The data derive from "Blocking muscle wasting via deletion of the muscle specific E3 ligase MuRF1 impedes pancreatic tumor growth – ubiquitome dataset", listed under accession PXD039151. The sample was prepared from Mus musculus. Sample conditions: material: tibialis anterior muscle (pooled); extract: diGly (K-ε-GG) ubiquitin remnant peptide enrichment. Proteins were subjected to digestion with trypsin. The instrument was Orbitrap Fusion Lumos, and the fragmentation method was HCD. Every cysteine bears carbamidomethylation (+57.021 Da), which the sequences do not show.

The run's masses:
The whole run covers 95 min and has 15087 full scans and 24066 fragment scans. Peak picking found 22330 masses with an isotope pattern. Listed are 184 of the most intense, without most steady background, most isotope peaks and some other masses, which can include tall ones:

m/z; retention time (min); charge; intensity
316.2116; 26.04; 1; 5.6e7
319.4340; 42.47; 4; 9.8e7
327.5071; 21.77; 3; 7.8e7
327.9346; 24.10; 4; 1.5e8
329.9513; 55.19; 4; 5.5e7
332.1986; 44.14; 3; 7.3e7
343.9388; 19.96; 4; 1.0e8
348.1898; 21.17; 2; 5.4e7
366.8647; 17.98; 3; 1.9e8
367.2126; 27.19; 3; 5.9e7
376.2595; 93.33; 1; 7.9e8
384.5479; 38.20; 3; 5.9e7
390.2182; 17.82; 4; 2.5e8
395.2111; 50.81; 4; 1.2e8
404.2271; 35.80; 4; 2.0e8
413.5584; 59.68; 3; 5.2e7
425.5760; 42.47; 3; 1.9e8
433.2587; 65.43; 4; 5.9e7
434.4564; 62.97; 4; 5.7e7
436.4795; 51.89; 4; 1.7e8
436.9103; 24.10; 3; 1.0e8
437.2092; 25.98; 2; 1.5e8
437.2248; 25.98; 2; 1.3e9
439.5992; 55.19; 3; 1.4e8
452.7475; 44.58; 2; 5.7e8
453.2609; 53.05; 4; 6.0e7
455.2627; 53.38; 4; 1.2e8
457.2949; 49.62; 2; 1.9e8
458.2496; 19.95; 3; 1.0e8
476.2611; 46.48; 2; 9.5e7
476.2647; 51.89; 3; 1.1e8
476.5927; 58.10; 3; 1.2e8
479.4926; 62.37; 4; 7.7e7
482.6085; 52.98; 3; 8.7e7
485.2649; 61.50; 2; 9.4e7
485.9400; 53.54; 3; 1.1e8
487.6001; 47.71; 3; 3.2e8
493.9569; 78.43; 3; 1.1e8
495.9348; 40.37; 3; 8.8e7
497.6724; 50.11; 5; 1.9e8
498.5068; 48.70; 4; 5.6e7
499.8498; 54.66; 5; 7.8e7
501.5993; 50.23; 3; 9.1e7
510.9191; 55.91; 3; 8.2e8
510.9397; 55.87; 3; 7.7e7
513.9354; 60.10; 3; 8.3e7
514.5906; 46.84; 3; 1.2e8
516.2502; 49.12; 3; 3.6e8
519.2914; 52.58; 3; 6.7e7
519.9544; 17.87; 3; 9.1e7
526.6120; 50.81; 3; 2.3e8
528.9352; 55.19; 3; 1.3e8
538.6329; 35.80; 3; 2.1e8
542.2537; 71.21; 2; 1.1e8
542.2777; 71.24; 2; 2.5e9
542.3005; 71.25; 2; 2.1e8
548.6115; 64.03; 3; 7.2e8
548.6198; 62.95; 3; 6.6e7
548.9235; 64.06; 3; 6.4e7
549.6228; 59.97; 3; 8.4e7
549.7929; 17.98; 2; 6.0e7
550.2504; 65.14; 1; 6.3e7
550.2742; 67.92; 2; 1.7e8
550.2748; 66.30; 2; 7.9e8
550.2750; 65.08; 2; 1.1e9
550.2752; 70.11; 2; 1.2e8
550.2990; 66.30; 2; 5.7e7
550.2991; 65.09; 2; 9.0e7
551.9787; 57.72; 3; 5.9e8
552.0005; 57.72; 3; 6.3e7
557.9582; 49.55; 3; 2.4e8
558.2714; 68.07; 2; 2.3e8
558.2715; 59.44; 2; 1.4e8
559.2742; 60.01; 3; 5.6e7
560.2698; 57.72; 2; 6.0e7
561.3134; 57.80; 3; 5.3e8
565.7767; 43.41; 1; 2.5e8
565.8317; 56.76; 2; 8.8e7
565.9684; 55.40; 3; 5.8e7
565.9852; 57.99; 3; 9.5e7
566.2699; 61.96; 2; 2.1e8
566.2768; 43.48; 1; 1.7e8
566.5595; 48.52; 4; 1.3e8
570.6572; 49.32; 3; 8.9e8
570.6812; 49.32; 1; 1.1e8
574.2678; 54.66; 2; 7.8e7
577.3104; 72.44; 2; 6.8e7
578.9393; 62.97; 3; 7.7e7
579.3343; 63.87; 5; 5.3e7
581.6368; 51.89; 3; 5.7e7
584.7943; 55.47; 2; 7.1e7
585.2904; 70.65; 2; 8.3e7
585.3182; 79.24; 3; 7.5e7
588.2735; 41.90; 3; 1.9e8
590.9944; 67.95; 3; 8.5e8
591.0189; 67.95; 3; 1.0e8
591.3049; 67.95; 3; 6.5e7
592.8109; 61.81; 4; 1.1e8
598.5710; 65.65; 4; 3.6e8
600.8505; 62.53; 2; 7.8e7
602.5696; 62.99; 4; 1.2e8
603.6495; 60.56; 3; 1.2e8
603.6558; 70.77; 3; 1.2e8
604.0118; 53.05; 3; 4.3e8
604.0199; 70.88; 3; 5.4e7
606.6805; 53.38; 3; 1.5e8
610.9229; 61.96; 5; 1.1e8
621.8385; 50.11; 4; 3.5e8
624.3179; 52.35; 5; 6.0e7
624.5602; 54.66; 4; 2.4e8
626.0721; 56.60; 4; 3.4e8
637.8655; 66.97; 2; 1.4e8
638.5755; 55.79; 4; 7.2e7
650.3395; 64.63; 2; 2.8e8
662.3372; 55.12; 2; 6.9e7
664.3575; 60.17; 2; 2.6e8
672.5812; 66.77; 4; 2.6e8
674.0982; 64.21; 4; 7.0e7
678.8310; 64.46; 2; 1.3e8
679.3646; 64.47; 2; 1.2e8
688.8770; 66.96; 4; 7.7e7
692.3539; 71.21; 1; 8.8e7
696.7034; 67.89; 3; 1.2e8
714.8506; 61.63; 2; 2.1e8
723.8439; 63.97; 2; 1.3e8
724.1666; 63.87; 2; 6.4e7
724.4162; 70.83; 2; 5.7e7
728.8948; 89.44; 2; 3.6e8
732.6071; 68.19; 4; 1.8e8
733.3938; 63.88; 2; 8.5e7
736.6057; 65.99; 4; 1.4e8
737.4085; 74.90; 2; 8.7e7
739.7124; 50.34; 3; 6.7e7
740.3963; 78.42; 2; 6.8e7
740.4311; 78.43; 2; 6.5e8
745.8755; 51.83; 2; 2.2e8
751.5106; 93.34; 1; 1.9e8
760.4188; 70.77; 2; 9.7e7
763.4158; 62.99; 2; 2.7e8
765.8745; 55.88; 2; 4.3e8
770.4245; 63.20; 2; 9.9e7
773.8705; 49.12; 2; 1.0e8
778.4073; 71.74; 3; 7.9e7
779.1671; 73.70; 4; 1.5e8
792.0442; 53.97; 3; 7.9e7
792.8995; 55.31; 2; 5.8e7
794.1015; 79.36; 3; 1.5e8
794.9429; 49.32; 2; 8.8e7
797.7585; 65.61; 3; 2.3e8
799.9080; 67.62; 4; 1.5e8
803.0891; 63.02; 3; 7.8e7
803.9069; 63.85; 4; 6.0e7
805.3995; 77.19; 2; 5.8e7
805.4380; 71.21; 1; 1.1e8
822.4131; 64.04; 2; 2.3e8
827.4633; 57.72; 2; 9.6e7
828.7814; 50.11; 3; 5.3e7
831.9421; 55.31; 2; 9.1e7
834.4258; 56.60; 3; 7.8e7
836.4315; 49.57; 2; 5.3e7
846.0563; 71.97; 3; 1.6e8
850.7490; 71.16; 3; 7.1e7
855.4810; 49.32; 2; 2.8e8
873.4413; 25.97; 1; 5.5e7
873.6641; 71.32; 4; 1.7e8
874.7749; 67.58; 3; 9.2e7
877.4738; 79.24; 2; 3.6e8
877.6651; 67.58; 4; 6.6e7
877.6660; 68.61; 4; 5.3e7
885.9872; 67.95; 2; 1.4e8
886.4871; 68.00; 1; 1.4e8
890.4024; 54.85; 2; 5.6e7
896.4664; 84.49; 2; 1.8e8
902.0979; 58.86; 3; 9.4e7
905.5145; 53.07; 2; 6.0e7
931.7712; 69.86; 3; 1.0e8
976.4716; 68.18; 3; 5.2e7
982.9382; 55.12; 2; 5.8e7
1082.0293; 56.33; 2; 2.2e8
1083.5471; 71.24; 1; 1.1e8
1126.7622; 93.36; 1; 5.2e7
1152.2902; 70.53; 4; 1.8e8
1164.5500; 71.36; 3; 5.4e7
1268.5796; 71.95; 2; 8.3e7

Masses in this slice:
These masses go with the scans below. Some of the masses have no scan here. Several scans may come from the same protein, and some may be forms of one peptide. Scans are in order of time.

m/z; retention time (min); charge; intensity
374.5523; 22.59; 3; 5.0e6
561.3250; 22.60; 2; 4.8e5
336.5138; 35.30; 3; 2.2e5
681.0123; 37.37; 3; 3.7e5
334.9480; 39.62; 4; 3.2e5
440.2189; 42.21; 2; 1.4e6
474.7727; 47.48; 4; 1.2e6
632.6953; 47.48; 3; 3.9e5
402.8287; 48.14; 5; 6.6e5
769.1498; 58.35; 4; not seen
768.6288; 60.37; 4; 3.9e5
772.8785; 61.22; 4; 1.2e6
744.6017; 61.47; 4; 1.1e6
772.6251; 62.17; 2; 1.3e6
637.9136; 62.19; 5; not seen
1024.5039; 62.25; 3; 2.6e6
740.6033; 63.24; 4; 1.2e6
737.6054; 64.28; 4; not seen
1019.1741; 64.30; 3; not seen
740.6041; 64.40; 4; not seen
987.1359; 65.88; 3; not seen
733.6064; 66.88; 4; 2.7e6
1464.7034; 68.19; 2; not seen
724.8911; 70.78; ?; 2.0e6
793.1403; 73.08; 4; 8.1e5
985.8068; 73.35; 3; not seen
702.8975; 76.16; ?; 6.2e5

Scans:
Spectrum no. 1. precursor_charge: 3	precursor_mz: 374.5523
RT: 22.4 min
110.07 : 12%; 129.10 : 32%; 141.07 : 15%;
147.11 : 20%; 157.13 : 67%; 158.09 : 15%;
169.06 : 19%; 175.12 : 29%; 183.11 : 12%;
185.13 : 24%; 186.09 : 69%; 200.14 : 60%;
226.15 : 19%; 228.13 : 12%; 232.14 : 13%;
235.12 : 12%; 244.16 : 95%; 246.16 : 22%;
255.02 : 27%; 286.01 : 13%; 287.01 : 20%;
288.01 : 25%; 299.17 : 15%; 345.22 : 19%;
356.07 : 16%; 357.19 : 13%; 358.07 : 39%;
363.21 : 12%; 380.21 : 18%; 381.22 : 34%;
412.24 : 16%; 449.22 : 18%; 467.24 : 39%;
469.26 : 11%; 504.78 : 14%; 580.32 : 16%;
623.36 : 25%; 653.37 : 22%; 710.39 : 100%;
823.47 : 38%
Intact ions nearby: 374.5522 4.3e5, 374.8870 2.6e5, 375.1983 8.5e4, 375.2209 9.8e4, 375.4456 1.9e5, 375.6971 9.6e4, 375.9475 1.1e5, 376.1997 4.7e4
What each peak is: [(147.11, "y1"), (244.16, "y2"), (381.22, "y3"), (623.36, "y4"), (710.39, "y5"), (823.47, "y6"), (412.24, "y6^2"), (469.26, "y7^2"), (504.78, "y8^2"), (185.13, "b2"), (299.17, "b3"), (129.10, "y1-H2O"), (226.15, "y2-H2O"), (363.21, "y3-H2O"), (157.13, "a2"), (158.09, "internal AN-CO"), (186.09, "internal AN"), (200.14, "internal NL-CO"), (228.13, "internal NL"), (235.12, "internal HP"), (380.21, "internal K[+114.0429]H"), (449.22, "internal SK[+114.0429]H-H2O"), (467.24, "internal SK[+114.0429]H"), (580.32, "internal LSK[+114.0429]H"), (110.07, "H immonium")]
Putative peptide: LANLSK[+114.0429]HPK
Reliability: very high, 99%
Protein: Creatine kinase M-type (Ckm, P07310)

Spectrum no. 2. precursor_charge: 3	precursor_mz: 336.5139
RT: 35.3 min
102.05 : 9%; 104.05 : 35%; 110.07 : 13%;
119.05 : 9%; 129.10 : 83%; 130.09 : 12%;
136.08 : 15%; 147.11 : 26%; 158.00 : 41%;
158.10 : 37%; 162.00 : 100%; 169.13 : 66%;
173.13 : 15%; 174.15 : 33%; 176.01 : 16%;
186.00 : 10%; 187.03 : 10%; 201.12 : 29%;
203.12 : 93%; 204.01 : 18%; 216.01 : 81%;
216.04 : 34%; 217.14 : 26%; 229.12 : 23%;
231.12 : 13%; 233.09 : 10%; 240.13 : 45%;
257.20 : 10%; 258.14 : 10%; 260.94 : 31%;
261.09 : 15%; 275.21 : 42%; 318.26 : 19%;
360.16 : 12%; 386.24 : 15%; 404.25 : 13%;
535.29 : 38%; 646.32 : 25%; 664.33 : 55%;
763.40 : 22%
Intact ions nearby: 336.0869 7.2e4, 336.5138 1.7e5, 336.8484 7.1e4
What each peak is: [(147.11, "y1"), (275.21, "y2"), (404.25, "y3"), (535.29, "y4"), (664.33, "y5"), (763.40, "y6"), (129.10, "y1-H2O"), (130.09, "y1-NH3"), (257.20, "y2-H2O"), (386.24, "y3-H2O"), (646.32, "y5-H2O"), (217.14, "a2"), (360.16, "internal MVE"), (102.05, "E immonium"), (104.05, "M immonium")]
Putative peptide: LMVEMEKK
Reliability: very high, 99%
Protein: Creatine kinase M-type (Ckm, P07310)

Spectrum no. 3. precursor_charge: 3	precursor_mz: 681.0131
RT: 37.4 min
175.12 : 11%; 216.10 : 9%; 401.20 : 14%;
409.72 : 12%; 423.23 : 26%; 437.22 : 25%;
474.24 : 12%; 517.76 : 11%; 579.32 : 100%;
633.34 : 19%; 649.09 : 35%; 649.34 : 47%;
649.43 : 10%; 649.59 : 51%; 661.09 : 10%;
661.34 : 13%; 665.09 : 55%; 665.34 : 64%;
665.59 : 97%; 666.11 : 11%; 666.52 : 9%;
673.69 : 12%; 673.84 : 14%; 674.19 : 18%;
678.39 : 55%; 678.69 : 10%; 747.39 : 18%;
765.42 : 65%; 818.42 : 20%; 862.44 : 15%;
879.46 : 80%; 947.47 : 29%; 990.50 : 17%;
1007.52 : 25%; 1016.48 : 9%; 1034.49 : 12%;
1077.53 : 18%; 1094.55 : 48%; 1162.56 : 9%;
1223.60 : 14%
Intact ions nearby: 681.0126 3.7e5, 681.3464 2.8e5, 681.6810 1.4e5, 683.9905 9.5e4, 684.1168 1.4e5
What each peak is: [(175.12, "y1"), (423.23, "y3"), (579.32, "y5"), (678.39, "y6"), (765.42, "y7"), (879.46, "y8"), (1007.52, "y9"), (1094.55, "y10"), (1223.60, "y11"), (437.22, "b3"), (633.34, "b5"), (747.39, "b6"), (818.42, "b7"), (409.72, "b7^2"), (947.47, "b8"), (474.24, "b8^2"), (1034.49, "b9"), (517.76, "b9^2"), (1162.56, "b10"), (862.44, "y8-NH3"), (990.50, "y9-NH3"), (1077.53, "y10-NH3"), (401.20, "b7-NH3^2"), (1016.48, "b9-H2O"), (216.10, "internal SQ")]
Putative peptide: HGK[+114.0429]PVNAESQNSVGVFTR
Reliability: very high, 99%
Protein: Spermine oxidase (Smox, Q99K82)

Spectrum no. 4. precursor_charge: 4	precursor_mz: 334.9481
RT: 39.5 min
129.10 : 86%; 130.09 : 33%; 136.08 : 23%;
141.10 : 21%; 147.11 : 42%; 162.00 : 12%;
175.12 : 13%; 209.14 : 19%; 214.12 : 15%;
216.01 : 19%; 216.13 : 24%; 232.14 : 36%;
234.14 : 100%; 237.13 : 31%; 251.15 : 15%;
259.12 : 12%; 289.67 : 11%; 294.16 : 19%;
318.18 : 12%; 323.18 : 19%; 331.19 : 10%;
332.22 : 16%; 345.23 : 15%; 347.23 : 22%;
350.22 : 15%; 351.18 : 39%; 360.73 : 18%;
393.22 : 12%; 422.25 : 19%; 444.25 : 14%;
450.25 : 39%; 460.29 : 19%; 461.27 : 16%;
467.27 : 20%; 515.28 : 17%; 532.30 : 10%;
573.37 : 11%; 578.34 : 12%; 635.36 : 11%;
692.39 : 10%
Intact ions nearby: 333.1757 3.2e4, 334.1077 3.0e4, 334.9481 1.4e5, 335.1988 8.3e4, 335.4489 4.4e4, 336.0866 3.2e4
What each peak is: [(147.11, "y1"), (234.14, "y2"), (347.23, "y3"), (461.27, "y4"), (532.30, "y5"), (214.12, "b3"), (351.18, "b4"), (450.25, "b5"), (692.39, "b6"), (129.10, "y1-H2O"), (130.09, "y1-NH3"), (216.13, "y2-H2O"), (444.25, "y4-NH3"), (515.28, "y5-NH3"), (323.18, "a4"), (422.25, "a5"), (209.14, "internal VH-CO"), (237.13, "internal VH"), (294.16, "internal GVH"), (393.22, "internal GVHV"), (578.34, "internal VHVK[+114.0429]")]
Putative peptide: GGVHVK[+114.0429]LANLSK
Reliability: very high, 99%
Protein: Creatine kinase M-type (Ckm, P07310)

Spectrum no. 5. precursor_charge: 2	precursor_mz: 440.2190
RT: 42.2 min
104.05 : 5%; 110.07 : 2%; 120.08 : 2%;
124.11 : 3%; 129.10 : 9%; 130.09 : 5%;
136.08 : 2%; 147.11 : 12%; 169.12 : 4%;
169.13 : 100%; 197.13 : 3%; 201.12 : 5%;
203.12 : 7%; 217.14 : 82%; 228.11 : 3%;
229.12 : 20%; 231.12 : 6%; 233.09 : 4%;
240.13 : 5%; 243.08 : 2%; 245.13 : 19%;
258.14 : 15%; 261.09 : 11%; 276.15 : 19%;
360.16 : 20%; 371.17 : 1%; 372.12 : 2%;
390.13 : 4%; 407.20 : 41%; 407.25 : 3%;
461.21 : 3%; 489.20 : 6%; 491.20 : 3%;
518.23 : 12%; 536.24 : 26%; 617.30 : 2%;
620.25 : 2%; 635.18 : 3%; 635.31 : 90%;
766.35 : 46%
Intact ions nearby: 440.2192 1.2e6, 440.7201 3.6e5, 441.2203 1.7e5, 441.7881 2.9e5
Relative to scan 2, the neutral mass is about 128.10 Da lighter. The peaks in common include that scan's y1. Shifted by that mass: that scan's y3 to 276.15 (y2 here), y4 to 407.20 (y3 here), y5 to 536.24 (y4 here), y6 to 635.31 (y5 here).
What each peak is: [(147.11, "y1"), (276.15, "y2"), (407.20, "y3"), (536.24, "y4"), (635.31, "y5"), (766.35, "y6"), (245.13, "b2"), (129.10, "y1-H2O"), (130.09, "y1-NH3"), (258.14, "y2-H2O"), (518.23, "y4-H2O"), (617.30, "y5-H2O"), (217.14, "a2"), (201.12, "internal VE-CO"), (203.12, "internal MV-CO"), (229.12, "internal VE"), (231.12, "internal MV"), (233.09, "internal EM-CO"), (243.08, "internal EM-H2O"), (261.09, "internal EM"), (360.16, "internal MVE"), (372.12, "internal EME-H2O"), (390.13, "internal EME"), (489.20, "internal VEME"), (491.20, "internal MVEM"), (104.05, "M immonium")]
Putative peptide: LMVEMEK
Reliability: very high, 99%
Protein: Creatine kinase M-type (Ckm, P07310)

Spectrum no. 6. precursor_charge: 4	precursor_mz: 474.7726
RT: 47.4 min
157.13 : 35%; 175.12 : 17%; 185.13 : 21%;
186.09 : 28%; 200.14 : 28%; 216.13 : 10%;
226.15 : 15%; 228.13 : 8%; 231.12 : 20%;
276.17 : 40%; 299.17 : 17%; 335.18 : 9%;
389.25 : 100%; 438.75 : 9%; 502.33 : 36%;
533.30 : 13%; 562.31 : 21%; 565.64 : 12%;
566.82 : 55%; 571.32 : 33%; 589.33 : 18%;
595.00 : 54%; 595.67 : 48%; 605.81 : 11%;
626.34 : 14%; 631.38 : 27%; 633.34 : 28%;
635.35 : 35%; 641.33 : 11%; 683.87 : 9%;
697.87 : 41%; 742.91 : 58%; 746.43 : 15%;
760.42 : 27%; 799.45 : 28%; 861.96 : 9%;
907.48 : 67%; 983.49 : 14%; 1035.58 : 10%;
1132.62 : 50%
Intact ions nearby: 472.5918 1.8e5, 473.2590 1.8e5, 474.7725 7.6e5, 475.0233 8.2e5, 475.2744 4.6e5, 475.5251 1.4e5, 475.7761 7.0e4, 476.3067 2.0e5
Relative to scan 1, this peptide measures about 774.43 Da heavier. Recurring here: scan 1's b2 and b3. Shifted by that mass, divided by the ion's charge: that scan's y6^2 to 799.45 (y13^2 here).
What each peak is: [(175.12, "y1"), (276.17, "y2"), (389.25, "y3"), (502.33, "y4"), (631.38, "y5"), (760.42, "y6"), (907.48, "y7"), (1035.58, "y8"), (1132.62, "y9"), (566.82, "y9^2"), (635.35, "y10^2"), (742.91, "y12^2"), (799.45, "y13^2"), (533.30, "y13^3"), (571.32, "y14^3"), (595.00, "y15^3"), (185.13, "b2"), (299.17, "b3"), (633.34, "b11^2"), (697.87, "b12^2"), (626.34, "y10-H2O^2"), (746.43, "b7-H2O"), (157.13, "a2"), (186.09, "internal AN"), (200.14, "internal NL-CO"), (216.13, "internal SK"), (226.15, "internal PK"), (228.13, "internal NL")]
Putative peptide: LANLSKHPKFEEILTR
Reliability: very high, 99%
Protein: Creatine kinase M-type (Ckm, P07310)

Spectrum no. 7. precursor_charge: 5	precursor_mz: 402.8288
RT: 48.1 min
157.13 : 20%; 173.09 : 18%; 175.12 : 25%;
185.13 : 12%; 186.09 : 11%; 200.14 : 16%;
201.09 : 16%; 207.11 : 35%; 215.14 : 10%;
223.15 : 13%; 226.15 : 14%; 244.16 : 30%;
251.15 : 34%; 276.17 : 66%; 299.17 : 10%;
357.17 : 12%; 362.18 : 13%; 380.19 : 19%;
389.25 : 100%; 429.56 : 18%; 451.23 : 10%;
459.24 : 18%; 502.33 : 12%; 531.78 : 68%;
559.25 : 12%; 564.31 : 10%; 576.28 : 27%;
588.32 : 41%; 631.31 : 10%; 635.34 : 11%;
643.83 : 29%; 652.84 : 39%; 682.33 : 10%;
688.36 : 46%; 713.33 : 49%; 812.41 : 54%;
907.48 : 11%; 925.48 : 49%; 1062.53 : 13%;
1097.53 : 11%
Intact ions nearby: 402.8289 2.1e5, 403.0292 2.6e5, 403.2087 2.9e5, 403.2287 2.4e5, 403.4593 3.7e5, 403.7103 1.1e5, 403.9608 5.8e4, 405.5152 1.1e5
Relative to scan 6, this peptide measures about 114.05 Da heavier. The peaks in common include scan 6's b2, b3, y1, y2, y3, y4, y7 and y10^2.
What each peak is: [(175.12, "y1"), (276.17, "y2"), (389.25, "y3"), (502.33, "y4"), (907.48, "y7"), (635.34, "y10^2"), (185.13, "b2"), (299.17, "b3"), (157.13, "a2")]
Putative peptide: LANLSK[+114.0429]HPKFEEILTR
Reliability: moderate, 80%
Competing matches: LANLSKHPK[+114.0429]FEEILTR - very low, 20%
These differ only in where the modification sits.
Protein: Creatine kinase M-type (Ckm, P07310)

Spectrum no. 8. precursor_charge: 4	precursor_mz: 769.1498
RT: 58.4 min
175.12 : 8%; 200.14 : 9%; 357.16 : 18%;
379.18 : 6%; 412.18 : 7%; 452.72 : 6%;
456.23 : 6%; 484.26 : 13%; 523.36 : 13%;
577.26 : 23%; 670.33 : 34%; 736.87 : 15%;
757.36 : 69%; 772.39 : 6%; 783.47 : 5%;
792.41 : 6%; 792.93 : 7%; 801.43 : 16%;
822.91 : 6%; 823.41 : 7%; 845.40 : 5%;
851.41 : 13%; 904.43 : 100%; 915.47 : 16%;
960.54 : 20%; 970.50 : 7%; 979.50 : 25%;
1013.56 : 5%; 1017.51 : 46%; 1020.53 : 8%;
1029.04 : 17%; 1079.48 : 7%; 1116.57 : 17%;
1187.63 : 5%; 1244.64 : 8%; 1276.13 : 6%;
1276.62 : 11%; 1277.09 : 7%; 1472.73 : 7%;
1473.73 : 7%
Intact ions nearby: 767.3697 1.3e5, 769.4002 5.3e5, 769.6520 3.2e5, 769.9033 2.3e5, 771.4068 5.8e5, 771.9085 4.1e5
What each peak is: [(175.12, "y1"), (484.26, "y4"), (670.33, "y6"), (757.36, "y7"), (379.18, "y7^2"), (904.43, "y8"), (452.72, "y8^2"), (1017.51, "y9"), (1116.57, "y10"), (1244.64, "y11"), (1472.73, "y13"), (736.87, "y13^2"), (772.39, "y14^2"), (822.91, "y15^2"), (523.36, "b5"), (783.47, "b7"), (1013.56, "b9"), (1187.63, "b11"), (801.43, "b14^2"), (915.47, "b16^2"), (979.50, "b17^2"), (1029.04, "b18^2"), (970.50, "b17-H2O^2"), (1020.53, "b18-NH3^2"), (200.14, "internal AK"), (357.16, "internal PMQ"), (456.23, "internal PMQV"), (823.41, "y15^2 13C"), (1473.73, "y13 13C")]
Putative peptide: LAKPLPYTESSK[+114.0429]TAPMQVLFSGEATHR
Reliability: very high, 99%
Protein: Spermine oxidase (Smox, Q99K82)

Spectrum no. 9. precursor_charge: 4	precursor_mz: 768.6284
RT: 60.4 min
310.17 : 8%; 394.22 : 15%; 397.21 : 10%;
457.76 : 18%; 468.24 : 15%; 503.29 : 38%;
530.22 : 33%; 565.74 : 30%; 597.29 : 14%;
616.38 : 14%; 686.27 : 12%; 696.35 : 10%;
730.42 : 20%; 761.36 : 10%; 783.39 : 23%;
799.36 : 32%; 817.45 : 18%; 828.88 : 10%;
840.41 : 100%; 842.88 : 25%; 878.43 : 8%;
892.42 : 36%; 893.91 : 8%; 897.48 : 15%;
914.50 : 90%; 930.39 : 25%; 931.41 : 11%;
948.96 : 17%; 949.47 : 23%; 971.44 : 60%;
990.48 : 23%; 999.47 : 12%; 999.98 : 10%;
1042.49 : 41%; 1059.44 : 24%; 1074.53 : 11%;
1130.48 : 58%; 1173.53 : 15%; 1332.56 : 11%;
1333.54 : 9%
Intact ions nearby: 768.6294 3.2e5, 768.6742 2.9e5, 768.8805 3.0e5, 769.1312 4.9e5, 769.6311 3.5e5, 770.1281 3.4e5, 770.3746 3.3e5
What each peak is: [(503.29, "y5"), (616.38, "y6"), (730.42, "y7"), (817.45, "y8"), (914.50, "y9"), (457.76, "y9^2"), (1074.53, "y10"), (394.22, "b4"), (971.44, "b8"), (761.36, "b13^2"), (842.88, "b14^2"), (892.42, "b15^2"), (948.96, "b16^2"), (897.48, "y9-NH3"), (990.48, "b17-H2O^2"), (949.47, "b16^2 13C")]
Putative peptide: KAGHPFM[+15.9949]WNEHLGYVLTCPSNLGTGLR
Reliability: high, 90%
Protein: Creatine kinase M-type (Ckm, P07310)
Looks chimeric with: ASSHSTDLMEAMAMGSVEASYK (3+, m/z 768.34): y2 310.17, y3 397.21, y4 468.24, y5 597.29, b7 686.27, y6 696.35, y7 783.39, b8 799.36, y8 840.41, b9 930.39, y10 1042.49, b10 1059.44, b11 1130.48, y11 1173.53, b13 1332.56

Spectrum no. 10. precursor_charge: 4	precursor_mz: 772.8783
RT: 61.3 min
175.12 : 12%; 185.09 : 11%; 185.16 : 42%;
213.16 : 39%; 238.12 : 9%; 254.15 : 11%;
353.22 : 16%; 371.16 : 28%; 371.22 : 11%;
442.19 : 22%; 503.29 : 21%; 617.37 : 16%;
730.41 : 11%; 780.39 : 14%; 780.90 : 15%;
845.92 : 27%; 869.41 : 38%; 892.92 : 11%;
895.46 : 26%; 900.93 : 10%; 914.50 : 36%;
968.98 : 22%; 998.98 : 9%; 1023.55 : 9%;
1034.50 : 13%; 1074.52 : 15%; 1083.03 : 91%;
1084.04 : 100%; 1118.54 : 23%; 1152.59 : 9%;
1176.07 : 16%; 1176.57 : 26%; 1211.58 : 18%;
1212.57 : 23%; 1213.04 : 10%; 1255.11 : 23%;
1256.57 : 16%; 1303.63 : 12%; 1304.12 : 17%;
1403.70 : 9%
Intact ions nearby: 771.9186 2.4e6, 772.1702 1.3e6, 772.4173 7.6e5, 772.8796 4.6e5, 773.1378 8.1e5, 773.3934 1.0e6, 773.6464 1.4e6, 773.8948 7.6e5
What each peak is: nothing assigned
Putative peptide: unknown

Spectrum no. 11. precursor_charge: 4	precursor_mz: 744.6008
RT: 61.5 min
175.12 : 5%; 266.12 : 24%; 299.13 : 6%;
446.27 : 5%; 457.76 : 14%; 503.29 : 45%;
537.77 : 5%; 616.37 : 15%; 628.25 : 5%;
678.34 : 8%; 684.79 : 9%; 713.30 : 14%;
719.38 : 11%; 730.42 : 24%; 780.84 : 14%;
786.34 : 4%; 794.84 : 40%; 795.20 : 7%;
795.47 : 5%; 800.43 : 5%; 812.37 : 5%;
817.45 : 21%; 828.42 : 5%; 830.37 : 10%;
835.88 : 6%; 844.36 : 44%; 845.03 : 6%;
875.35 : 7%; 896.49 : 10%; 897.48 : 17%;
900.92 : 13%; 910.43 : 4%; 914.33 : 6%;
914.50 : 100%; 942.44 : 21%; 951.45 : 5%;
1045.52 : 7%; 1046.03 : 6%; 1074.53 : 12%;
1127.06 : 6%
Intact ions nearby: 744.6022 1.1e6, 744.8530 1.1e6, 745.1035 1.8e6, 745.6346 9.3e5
Compared with scan 9, the neutral mass is about 96.11 Da lighter. The peaks in common include that scan's y5, y6, y7, y8, y9, y9^2 and y10. Moved by the same mass, divided by the ion's charge: that scan's b8 to 875.35 (b7 here), b13^2 to 713.30 (b12^2 here), b14^2 to 794.84 (b13^2 here), b15^2 to 844.36 (b14^2 here), b16^2 to 900.92 (b15^2 here).
What each peak is: [(175.12, "y1"), (446.27, "y4"), (503.29, "y5"), (616.37, "y6"), (730.42, "y7"), (817.45, "y8"), (914.50, "y9"), (457.76, "y9^2"), (1074.53, "y10"), (537.77, "y10^2"), (266.12, "b3"), (875.35, "b7"), (628.25, "b10^2"), (684.79, "b11^2"), (713.30, "b12^2"), (794.84, "b13^2"), (844.36, "b14^2"), (900.92, "b15^2"), (951.45, "b16^2"), (800.43, "y8-NH3"), (896.49, "y9-H2O"), (897.48, "y9-NH3"), (942.44, "b16-H2O^2"), (299.13, "internal PSN")]
Putative peptide: AGHPFM[+15.9949]W[+31.9898]NEHLGYVLTCPSNLGTGLR
Reliability: moderate, 70%
Competing matches: AGHP[+15.9949]FMW[+31.9898]NEHLGYVLTCPSNLGTGLR - very low, 15%
These differ only in where the modification sits.
Protein: Creatine kinase M-type (Ckm, P07310)

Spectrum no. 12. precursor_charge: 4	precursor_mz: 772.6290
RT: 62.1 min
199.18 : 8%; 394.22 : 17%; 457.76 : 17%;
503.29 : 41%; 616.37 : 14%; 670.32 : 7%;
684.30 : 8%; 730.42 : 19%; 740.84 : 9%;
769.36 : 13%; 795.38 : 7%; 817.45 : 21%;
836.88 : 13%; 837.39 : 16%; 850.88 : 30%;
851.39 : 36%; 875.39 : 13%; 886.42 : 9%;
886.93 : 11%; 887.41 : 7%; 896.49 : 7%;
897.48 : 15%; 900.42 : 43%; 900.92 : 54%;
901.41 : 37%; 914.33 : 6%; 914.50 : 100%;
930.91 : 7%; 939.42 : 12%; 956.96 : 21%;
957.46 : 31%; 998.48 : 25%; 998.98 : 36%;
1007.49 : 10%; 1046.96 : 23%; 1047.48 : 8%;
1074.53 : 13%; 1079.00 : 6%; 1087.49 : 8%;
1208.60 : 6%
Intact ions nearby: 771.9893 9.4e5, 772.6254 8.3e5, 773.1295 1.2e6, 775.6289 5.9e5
What each peak is: [(503.29, "y5"), (616.37, "y6"), (730.42, "y7"), (817.45, "y8"), (914.50, "y9"), (457.76, "y9^2"), (1074.53, "y10"), (394.22, "b4"), (684.30, "b11^2"), (740.84, "b12^2"), (769.36, "b13^2"), (850.88, "b14^2"), (900.42, "b15^2"), (956.96, "b16^2"), (1007.49, "b17^2"), (1087.49, "b18^2"), (896.49, "y9-H2O"), (897.48, "y9-NH3"), (1208.60, "y21-H2O^2"), (998.48, "b17-H2O^2"), (998.98, "b17-NH3^2"), (1079.00, "b18-NH3^2"), (851.39, "b14^2 13C"), (900.92, "b15^2 13C"), (957.46, "b16^2 13C")]
Putative peptide: KAGHP[+15.9949]FM[+15.9949]WNEHLGYVLTCPSNLGTGLR
Reliability: very low, 20%
Competing matches: KAGHPFM[+15.9949]W[+15.9949]NEHLGYVLTCPSNLGTGLR - very low, 15%
These differ only in where the modification sits.
Protein: Creatine kinase M-type (Ckm, P07310), if the peptide is right

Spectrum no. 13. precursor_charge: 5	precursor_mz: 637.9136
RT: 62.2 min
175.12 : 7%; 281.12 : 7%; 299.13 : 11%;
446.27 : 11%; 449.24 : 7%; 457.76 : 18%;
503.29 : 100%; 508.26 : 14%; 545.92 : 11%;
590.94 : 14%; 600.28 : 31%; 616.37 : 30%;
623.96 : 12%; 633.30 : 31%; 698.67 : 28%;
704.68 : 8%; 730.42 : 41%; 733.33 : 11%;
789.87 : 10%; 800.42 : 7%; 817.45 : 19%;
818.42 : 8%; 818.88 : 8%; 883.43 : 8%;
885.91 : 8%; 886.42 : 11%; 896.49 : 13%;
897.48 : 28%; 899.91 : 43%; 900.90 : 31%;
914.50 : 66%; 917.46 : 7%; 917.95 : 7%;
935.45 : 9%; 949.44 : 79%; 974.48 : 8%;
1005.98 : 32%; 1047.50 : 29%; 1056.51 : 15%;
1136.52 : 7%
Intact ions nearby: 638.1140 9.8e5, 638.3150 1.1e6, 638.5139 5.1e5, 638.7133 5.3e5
Compared with scan 9, this peptide measures about 114.05 Da heavier. Recurring here: scan 9's y5, y6, y7, y8, y9 and y9^2. Shifted by that mass, divided by the ion's charge: that scan's b4 to 508.26, b14^2 to 899.91, b15^2 to 949.44, b16^2 to 1005.98.
What each peak is: [(175.12, "y1"), (446.27, "y4"), (503.29, "y5"), (616.37, "y6"), (730.42, "y7"), (817.45, "y8"), (914.50, "y9"), (457.76, "y9^2"), (508.26, "b4"), (600.28, "b9^2"), (733.33, "b11^2"), (789.87, "b12^2"), (545.92, "b13^3"), (899.91, "b14^2"), (949.44, "b15^2"), (633.30, "b15^3"), (1005.98, "b16^2"), (1056.51, "b17^2"), (704.68, "b17^3"), (1136.52, "b18^2"), (800.42, "y8-NH3"), (896.49, "y9-H2O"), (897.48, "y9-NH3"), (449.24, "y9-NH3^2"), (1047.50, "b17-H2O^2"), (281.12, "internal PSN-H2O"), (299.13, "internal PSN")]
Putative peptide: K[+114.0429]AGHPFM[+15.9949]WNEHLGYVLTCPSNLGTGLR
Reliability: very high, 98%
Protein: Creatine kinase M-type (Ckm, P07310)

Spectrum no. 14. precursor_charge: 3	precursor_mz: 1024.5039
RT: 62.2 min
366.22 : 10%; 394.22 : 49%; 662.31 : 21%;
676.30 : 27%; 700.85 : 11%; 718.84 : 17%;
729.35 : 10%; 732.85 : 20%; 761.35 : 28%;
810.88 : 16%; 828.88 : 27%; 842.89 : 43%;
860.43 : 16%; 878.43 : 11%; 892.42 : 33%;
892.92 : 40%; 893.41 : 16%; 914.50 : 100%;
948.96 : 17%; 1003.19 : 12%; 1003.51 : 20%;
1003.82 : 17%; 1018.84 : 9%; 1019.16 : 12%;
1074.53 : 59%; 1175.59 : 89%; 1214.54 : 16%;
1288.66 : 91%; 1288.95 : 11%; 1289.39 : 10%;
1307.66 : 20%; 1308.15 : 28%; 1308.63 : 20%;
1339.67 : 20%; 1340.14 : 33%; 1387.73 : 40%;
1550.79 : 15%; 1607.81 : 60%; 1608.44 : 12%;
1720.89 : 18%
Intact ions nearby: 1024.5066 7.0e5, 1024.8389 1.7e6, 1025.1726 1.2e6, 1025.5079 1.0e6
The same neutral mass as scan 9, at another charge, but 2 min later. The peaks in common include that scan's b4, b13^2, b14^2, b15^2, b16^2, y9 and y10.
What each peak is: [(914.50, "y9"), (1074.53, "y10"), (1175.59, "y11"), (1288.66, "y12"), (1387.73, "y13"), (1550.79, "y14"), (1607.81, "y15"), (1720.89, "y16"), (394.22, "b4"), (1214.54, "b10"), (676.30, "b11^2"), (732.85, "b12^2"), (761.35, "b13^2"), (842.89, "b14^2"), (892.42, "b15^2"), (948.96, "b16^2"), (366.22, "a4"), (892.92, "b15^2 13C")]
Putative peptide: KAGHPFM[+15.9949]WNEHLGYVLTCPSNLGTGLR
Reliability: high, 90%
Protein: Creatine kinase M-type (Ckm, P07310)

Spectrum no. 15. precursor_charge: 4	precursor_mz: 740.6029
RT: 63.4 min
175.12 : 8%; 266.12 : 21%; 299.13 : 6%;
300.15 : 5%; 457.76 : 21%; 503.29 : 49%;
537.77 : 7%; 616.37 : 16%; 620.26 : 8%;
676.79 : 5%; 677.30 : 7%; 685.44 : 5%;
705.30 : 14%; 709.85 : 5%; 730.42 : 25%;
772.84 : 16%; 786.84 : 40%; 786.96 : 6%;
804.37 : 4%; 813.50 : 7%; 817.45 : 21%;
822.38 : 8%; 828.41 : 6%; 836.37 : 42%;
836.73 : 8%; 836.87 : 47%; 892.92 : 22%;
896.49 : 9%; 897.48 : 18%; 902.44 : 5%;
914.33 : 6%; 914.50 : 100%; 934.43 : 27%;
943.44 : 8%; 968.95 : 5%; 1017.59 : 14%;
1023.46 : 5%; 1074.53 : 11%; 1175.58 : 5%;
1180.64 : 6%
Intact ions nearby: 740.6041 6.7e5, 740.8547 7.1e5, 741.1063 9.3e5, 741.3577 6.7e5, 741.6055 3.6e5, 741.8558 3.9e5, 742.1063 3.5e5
Against scan 9, this peptide measures about 112.10 Da lighter. Shared peaks include that scan's y5, y6, y7, y8, y9, y9^2 and y10. Shifted by that mass, divided by the ion's charge: that scan's b13^2 to 705.30 (b12^2 here), b14^2 to 786.84 (b13^2 here), b15^2 to 836.37 (b14^2 here), b16^2 to 892.92 (b15^2 here).
What each peak is: [(175.12, "y1"), (503.29, "y5"), (616.37, "y6"), (730.42, "y7"), (817.45, "y8"), (914.50, "y9"), (457.76, "y9^2"), (1074.53, "y10"), (537.77, "y10^2"), (1175.58, "y11"), (266.12, "b3"), (620.26, "b10^2"), (676.79, "b11^2"), (705.30, "b12^2"), (786.84, "b13^2"), (836.37, "b14^2"), (892.92, "b15^2"), (943.44, "b16^2"), (1023.46, "b17^2"), (896.49, "y9-H2O"), (897.48, "y9-NH3"), (934.43, "b16-H2O^2"), (299.13, "internal PSN"), (677.30, "b11^2 13C"), (836.87, "b14^2 13C")]
Putative peptide: AGHPFMW[+31.9898]NEHLGYVLTCPSNLGTGLR
Reliability: moderate, 75%
Competing matches: AGHPFM[+31.9898]WNEHLGYVLTCPSNLGTGLR - very low, 15%
These differ only in where the modification sits.
Protein: Creatine kinase M-type (Ckm, P07310)

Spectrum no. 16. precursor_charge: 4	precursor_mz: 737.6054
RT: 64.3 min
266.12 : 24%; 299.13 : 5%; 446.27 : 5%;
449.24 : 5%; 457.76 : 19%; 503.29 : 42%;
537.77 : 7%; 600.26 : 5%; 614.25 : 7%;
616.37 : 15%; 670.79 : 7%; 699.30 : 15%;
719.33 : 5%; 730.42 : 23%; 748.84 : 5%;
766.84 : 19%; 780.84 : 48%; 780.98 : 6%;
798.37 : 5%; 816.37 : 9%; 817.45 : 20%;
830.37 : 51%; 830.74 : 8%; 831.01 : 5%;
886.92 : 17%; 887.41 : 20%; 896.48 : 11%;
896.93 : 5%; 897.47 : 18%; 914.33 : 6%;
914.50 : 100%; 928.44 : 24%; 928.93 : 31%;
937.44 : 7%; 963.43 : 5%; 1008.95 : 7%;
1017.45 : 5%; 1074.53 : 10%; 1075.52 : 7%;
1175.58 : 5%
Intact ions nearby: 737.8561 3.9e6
Relative to scan 9, this peptide measures about 124.09 Da lighter. Shared peaks include that scan's y5, y6, y7, y8, y9, y9^2 and y10. Shifted by that mass, divided by the ion's charge: scan 9's b13^2 to 699.30 (b12^2 here), b14^2 to 780.84 (b13^2 here), b15^2 to 830.37 (b14^2 here), b16^2 to 886.92 (b15^2 here).
What each peak is: [(446.27, "y4"), (503.29, "y5"), (616.37, "y6"), (730.42, "y7"), (817.45, "y8"), (914.50, "y9"), (457.76, "y9^2"), (1074.53, "y10"), (537.77, "y10^2"), (1175.58, "y11"), (266.12, "b3"), (614.25, "b10^2"), (670.79, "b11^2"), (699.30, "b12^2"), (780.84, "b13^2"), (830.37, "b14^2"), (886.92, "b15^2"), (937.44, "b16^2"), (1017.45, "b17^2"), (887.41, "b24^3"), (897.47, "y9-NH3"), (449.24, "y9-NH3^2"), (928.44, "b16-H2O^2"), (928.93, "b16-NH3^2"), (1008.95, "b17-NH3^2"), (299.13, "internal PSN")]
Putative peptide: AGHPFM[+15.9949]W[+3.9949]NEHLGYVLTCPSNLGTGLR
Reliability: moderate, 70%
Competing matches: AGHP[+15.9949]FMW[+3.9949]NEHLGYVLTCPSNLGTGLR - very low, 10%
These differ only in where the modification sits.
Protein: Creatine kinase M-type (Ckm, P07310), if the peptide is right

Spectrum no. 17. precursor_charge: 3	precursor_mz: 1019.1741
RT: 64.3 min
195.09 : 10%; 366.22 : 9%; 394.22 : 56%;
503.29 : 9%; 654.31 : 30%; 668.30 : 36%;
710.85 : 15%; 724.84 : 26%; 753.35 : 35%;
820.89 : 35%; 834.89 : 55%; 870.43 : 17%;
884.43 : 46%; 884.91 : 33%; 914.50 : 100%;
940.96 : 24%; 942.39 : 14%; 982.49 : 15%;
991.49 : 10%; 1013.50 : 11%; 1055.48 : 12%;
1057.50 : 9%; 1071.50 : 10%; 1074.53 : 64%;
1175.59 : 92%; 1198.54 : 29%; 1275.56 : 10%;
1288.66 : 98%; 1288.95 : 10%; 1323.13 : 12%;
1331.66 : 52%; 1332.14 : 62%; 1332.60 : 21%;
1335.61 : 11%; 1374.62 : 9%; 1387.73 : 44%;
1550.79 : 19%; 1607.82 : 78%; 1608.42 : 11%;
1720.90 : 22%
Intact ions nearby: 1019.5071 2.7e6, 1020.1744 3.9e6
Against scan 9, the neutral mass is about 15.98 Da lighter. Recurring here: scan 9's b4, y5, y9 and y10. Moved by the same mass, divided by the ion's charge: that scan's b13^2 to 753.35, b14^2 to 834.89, b15^2 to 884.43, b16^2 to 940.96.
What each peak is: [(503.29, "y5"), (914.50, "y9"), (1074.53, "y10"), (1175.59, "y11"), (1288.66, "y12"), (1387.73, "y13"), (1550.79, "y14"), (1607.82, "y15"), (1720.90, "y16"), (1331.66, "y23^2"), (394.22, "b4"), (1198.54, "b10"), (1335.61, "b11"), (668.30, "b11^2"), (724.84, "b12^2"), (753.35, "b13^2"), (834.89, "b14^2"), (884.43, "b15^2"), (940.96, "b16^2"), (991.49, "b17^2"), (1071.50, "b18^2"), (1057.50, "y10-NH3"), (1323.13, "y23-NH3^2"), (982.49, "b17-H2O^2"), (366.22, "a4"), (1013.50, "precursor-NH3^3"), (195.09, "internal GH")]
Putative peptide: KAGHPFMWNEHLGYVLTCPSNLGTGLR
Reliability: high, 90%
Protein: Creatine kinase M-type (Ckm, P07310)

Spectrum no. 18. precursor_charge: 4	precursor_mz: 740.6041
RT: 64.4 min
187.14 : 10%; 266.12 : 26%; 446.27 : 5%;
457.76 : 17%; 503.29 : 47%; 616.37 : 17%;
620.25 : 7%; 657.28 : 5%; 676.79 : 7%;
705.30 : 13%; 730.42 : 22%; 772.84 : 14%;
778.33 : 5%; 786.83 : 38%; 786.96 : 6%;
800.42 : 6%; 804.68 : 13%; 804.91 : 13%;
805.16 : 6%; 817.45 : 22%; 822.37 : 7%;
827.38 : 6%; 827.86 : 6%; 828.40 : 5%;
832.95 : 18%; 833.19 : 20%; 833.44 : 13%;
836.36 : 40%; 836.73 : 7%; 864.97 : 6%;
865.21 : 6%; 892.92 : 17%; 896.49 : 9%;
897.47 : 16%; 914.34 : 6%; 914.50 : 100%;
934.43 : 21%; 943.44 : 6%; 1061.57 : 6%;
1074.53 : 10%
What each peak is: [(446.27, "y4"), (503.29, "y5"), (616.37, "y6"), (730.42, "y7"), (817.45, "y8"), (914.50, "y9"), (457.76, "y9^2"), (1074.53, "y10"), (266.12, "b3"), (657.28, "b6"), (620.25, "b10^2"), (676.79, "b11^2"), (705.30, "b12^2"), (786.83, "b13^2"), (836.36, "b14^2"), (892.92, "b15^2"), (943.44, "b16^2"), (800.42, "y8-NH3"), (896.49, "y9-H2O"), (897.47, "y9-NH3"), (778.33, "b13-NH3^2"), (827.86, "b14-NH3^2"), (934.43, "b16-H2O^2")]
Putative peptide: AGHPFM[+15.9949]W[+15.9949]NEHLGYVLTCPSNLGTGLR
Reliability: low, 45%
Competing matches: AGHP[+15.9949]FMW[+15.9949]NEHLGYVLTCPSNLGTGLR - very low, 10%; AGHPFM[+15.9949]WNEH[+15.9949]LGYVLTCPSNLGTGLR - very low, 5%
These differ only in where the modification sits.
Protein: Creatine kinase M-type (Ckm, P07310), if the peptide is right

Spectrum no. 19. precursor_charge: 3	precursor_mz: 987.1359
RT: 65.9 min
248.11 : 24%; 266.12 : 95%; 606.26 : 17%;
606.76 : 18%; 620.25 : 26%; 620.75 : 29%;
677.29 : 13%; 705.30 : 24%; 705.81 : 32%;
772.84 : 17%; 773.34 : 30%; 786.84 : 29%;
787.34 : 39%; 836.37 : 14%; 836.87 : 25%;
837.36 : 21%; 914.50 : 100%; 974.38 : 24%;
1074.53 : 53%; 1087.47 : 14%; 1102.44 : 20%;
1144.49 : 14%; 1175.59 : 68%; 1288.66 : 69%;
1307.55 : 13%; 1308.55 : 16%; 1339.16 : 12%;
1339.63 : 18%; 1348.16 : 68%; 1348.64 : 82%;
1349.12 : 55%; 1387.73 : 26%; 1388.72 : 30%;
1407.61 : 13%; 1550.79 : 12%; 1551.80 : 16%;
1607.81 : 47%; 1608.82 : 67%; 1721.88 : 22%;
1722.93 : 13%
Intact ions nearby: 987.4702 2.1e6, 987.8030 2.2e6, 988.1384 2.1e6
What each peak is: [(914.50, "y9"), (1074.53, "y10"), (1175.59, "y11"), (1288.66, "y12"), (1387.73, "y13"), (1550.79, "y14"), (1607.81, "y15"), (266.12, "b3"), (1102.44, "b9"), (620.25, "b10^2"), (705.30, "b12^2"), (786.84, "b13^2"), (836.37, "b14^2"), (248.11, "b3-H2O"), (620.75, "b10^2 13C"), (705.81, "b12^2 13C"), (787.34, "b13^2 13C"), (836.87, "b14^2 13C"), (1551.80, "y14 13C"), (1608.82, "y15 13C")]
Putative peptide: AGHP[+15.9949]FM[+15.9949]WNEHLGYVLTCPSNLGTGLR
Reliability: very low, 20%
Competing matches: AGHPFM[+15.9949]W[+15.9949]NEHLGYVLTCPSNLGTGLR - very low, 15%
These differ only in where the modification sits.
Protein: Creatine kinase M-type (Ckm, P07310), if the peptide is right

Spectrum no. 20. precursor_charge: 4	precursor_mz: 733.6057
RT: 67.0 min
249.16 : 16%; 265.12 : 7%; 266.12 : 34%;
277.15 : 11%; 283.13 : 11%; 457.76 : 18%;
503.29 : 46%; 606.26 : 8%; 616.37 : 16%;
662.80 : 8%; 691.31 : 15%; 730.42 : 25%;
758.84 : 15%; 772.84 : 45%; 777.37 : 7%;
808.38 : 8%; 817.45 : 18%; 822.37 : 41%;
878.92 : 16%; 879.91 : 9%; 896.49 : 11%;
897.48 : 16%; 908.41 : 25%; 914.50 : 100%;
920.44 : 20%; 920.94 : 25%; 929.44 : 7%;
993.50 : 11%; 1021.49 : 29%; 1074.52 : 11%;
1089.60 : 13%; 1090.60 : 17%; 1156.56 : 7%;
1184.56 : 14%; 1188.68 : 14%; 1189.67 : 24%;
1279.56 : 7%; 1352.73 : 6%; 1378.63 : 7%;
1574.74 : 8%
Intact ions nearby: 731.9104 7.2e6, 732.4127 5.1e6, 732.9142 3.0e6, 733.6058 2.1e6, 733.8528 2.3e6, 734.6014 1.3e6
Against scan 17, the neutral mass is about 124.11 Da lighter. Recurring here: scan 17's y5, y9 and y10. Moved by the same mass, divided by the ion's charge: that scan's b11^2 to 606.26 (b10^2 here), b12^2 to 662.80 (b11^2 here), b13^2 to 691.31 (b12^2 here), b14^2 to 772.84 (b13^2 here), b15^2 to 822.37 (b14^2 here).
What each peak is: [(503.29, "y5"), (616.37, "y6"), (730.42, "y7"), (817.45, "y8"), (914.50, "y9"), (457.76, "y9^2"), (1074.52, "y10"), (266.12, "b3"), (606.26, "b10^2"), (662.80, "b11^2"), (691.31, "b12^2"), (772.84, "b13^2"), (822.37, "b14^2"), (878.92, "b15^2"), (929.44, "b16^2"), (896.49, "y9-H2O"), (897.48, "y9-NH3"), (920.44, "b16-H2O^2"), (920.94, "b16-NH3^2")]
Putative peptide: AGHPFMW[+3.9949]NEHLGYVLTCPSNLGTGLR
Reliability: moderate, 80%
Protein: Creatine kinase M-type (Ckm, P07310), if the peptide is right

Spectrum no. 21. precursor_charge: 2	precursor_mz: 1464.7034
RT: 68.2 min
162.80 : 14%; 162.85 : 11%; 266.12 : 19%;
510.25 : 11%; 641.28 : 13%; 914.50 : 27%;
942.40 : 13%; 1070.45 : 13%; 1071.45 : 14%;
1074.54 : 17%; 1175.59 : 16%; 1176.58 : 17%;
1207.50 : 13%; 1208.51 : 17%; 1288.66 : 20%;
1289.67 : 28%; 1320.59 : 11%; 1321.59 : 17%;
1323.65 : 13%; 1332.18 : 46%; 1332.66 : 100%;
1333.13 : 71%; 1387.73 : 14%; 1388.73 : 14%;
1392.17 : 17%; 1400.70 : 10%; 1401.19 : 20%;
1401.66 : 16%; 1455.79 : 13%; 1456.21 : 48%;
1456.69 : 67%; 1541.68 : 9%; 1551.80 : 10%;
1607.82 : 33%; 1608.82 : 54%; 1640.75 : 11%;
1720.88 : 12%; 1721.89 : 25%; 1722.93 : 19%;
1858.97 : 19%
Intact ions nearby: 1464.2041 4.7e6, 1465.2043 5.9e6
What each peak is: nothing assigned
Putative peptide: unassigned

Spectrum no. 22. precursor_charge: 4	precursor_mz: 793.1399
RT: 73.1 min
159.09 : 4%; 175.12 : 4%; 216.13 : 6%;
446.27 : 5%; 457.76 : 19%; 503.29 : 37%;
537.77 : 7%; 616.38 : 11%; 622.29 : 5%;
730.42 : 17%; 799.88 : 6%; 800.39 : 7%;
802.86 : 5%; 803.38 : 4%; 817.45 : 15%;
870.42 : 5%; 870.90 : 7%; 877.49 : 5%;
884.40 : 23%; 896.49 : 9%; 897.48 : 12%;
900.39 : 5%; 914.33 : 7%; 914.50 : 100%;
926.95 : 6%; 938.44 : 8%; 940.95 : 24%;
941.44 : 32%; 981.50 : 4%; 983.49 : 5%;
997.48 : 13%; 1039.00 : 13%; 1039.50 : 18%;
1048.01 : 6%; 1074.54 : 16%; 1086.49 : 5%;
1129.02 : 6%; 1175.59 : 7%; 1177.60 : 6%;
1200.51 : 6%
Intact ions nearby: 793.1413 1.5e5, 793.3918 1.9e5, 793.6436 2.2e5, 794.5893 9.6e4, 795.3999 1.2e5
What each peak is: [(175.12, "y1"), (446.27, "y4"), (503.29, "y5"), (616.38, "y6"), (730.42, "y7"), (817.45, "y8"), (914.50, "y9"), (457.76, "y9^2"), (1074.54, "y10"), (537.77, "y10^2"), (1175.59, "y11"), (216.13, "b2"), (622.29, "b5"), (900.39, "b7"), (1200.51, "b9"), (802.86, "b13^2"), (884.40, "b14^2"), (940.95, "b15^2"), (997.48, "b16^2"), (1048.01, "b17^2"), (896.49, "y9-H2O"), (897.48, "y9-NH3"), (1039.00, "b17-H2O^2"), (1039.50, "b17-NH3^2"), (159.09, "W immonium"), (941.44, "b15^2 13C")]
Putative peptide: SKNYEFMWNPHLGYILTCPSNLGTGLR picked at isotope +1
Reliability: high, 90%

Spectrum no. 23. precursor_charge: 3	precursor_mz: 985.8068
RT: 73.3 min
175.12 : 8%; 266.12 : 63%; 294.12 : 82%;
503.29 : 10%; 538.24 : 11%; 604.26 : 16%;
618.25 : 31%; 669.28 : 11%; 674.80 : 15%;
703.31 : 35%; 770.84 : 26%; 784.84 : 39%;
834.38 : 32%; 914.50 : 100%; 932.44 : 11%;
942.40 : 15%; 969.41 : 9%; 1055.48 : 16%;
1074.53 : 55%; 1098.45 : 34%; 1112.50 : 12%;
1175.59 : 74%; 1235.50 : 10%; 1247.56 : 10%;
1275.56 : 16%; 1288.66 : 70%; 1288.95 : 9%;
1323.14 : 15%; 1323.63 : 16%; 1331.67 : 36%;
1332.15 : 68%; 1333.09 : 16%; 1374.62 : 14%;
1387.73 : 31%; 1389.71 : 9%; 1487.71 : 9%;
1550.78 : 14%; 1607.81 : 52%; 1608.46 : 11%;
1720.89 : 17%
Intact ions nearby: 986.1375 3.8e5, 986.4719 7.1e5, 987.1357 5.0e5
Relative to scan 17, this peptide measures about 100.10 Da lighter. Recurring here: that scan's y10, y11, y12, y13, y14, y15, y16 and y23^2. Shifted by that mass, divided by the ion's charge: scan 17's b4 to 294.12 (b3 here), b10 to 1098.45 (b9 here), b11 to 1235.50 (b10 here), b11^2 to 618.25 (b10^2 here), b12^2 to 674.80 (b11^2 here).
What each peak is: [(175.12, "y1"), (503.29, "y5"), (914.50, "y9"), (1074.53, "y10"), (1175.59, "y11"), (1288.66, "y12"), (1387.73, "y13"), (1550.78, "y14"), (1607.81, "y15"), (1720.89, "y16"), (1331.67, "y23^2"), (294.12, "b3"), (538.24, "b5"), (669.28, "b6"), (969.41, "b8"), (1098.45, "b9"), (1235.50, "b10"), (618.25, "b10^2"), (674.80, "b11^2"), (703.31, "b12^2"), (784.84, "b13^2"), (834.38, "b14^2"), (1323.14, "y23-NH3^2"), (932.44, "b16-H2O^2"), (266.12, "a3")]
Putative peptide: [+27.9949]-AGHPFMWNEHLGYVLTCPSNLGTGLR
Reliability: moderate, 80%
Protein: Creatine kinase M-type (Ckm, P07310), if the peptide is right

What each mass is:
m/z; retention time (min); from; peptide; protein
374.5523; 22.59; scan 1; LANLSK[+114.0429]HPK; Ckm
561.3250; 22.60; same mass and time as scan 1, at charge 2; LANLSK[+114.0429]HPK; Ckm
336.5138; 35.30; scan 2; LMVEMEKK; Ckm
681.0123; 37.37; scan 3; HGK[+114.0429]PVNAESQNSVGVFTR; Smox
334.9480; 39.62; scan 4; GGVHVK[+114.0429]LANLSK; Ckm
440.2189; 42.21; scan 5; LMVEMEK; Ckm
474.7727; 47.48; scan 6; LANLSKHPKFEEILTR; Ckm
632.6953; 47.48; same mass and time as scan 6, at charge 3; LANLSKHPKFEEILTR; Ckm
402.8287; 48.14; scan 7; LANLSK[+114.0429]HPKFEEILTR (site uncertain); Ckm
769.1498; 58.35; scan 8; LAKPLPYTESSK[+114.0429]TAPMQVLFSGEATHR; Smox
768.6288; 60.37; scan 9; KAGHPFM[+15.9949]WNEHLGYVLTCPSNLGTGLR; Ckm
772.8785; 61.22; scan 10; unlabelled; -
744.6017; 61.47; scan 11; AGHPFM[+15.9949]W[+31.9898]NEHLGYVLTCPSNLGTGLR (site uncertain); Ckm
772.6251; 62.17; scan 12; KAGHP[+15.9949]FM[+15.9949]WNEHLGYVLTCPSNLGTGLR (only a guess); Ckm, if the peptide is right
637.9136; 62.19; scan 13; K[+114.0429]AGHPFM[+15.9949]WNEHLGYVLTCPSNLGTGLR; Ckm
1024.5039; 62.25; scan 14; KAGHPFM[+15.9949]WNEHLGYVLTCPSNLGTGLR; Ckm
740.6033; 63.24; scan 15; AGHPFMW[+31.9898]NEHLGYVLTCPSNLGTGLR (site uncertain); Ckm
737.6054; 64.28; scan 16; AGHPFM[+15.9949]W[+3.9949]NEHLGYVLTCPSNLGTGLR (uncertain); Ckm, if the peptide is right
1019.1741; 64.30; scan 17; KAGHPFMWNEHLGYVLTCPSNLGTGLR; Ckm
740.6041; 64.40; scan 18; AGHPFM[+15.9949]W[+15.9949]NEHLGYVLTCPSNLGTGLR (only a guess); Ckm, if the peptide is right
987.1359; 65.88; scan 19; AGHP[+15.9949]FM[+15.9949]WNEHLGYVLTCPSNLGTGLR (only a guess); Ckm, if the peptide is right
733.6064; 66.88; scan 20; AGHPFMW[+3.9949]NEHLGYVLTCPSNLGTGLR (uncertain); Ckm, if the peptide is right
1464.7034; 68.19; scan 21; unlabelled; -
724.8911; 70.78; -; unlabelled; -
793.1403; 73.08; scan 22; SKNYEFMWNPHLGYILTCPSNLGTGLR picked at isotope +1; -
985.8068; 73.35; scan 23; [+27.9949]-AGHPFMWNEHLGYVLTCPSNLGTGLR (uncertain); Ckm, if the peptide is right
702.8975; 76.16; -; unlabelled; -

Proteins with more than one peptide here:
- Scans 1, 2, 4, 5, 6, 7, 9, 11, 13, 14, 15 and 17: 7 peptides of Creatine kinase M-type (Ckm, P07310). These scans cover residues 266-314 and 359-366 of its 381 residues. Scans 12, 16, 18, 19, 20 and 23 may belong here too.
- Scans 3 and 8: 2 peptides of Spermine oxidase (Smox, Q99K82). These scans cover residues 156-173 and 497-523 of its 555 residues.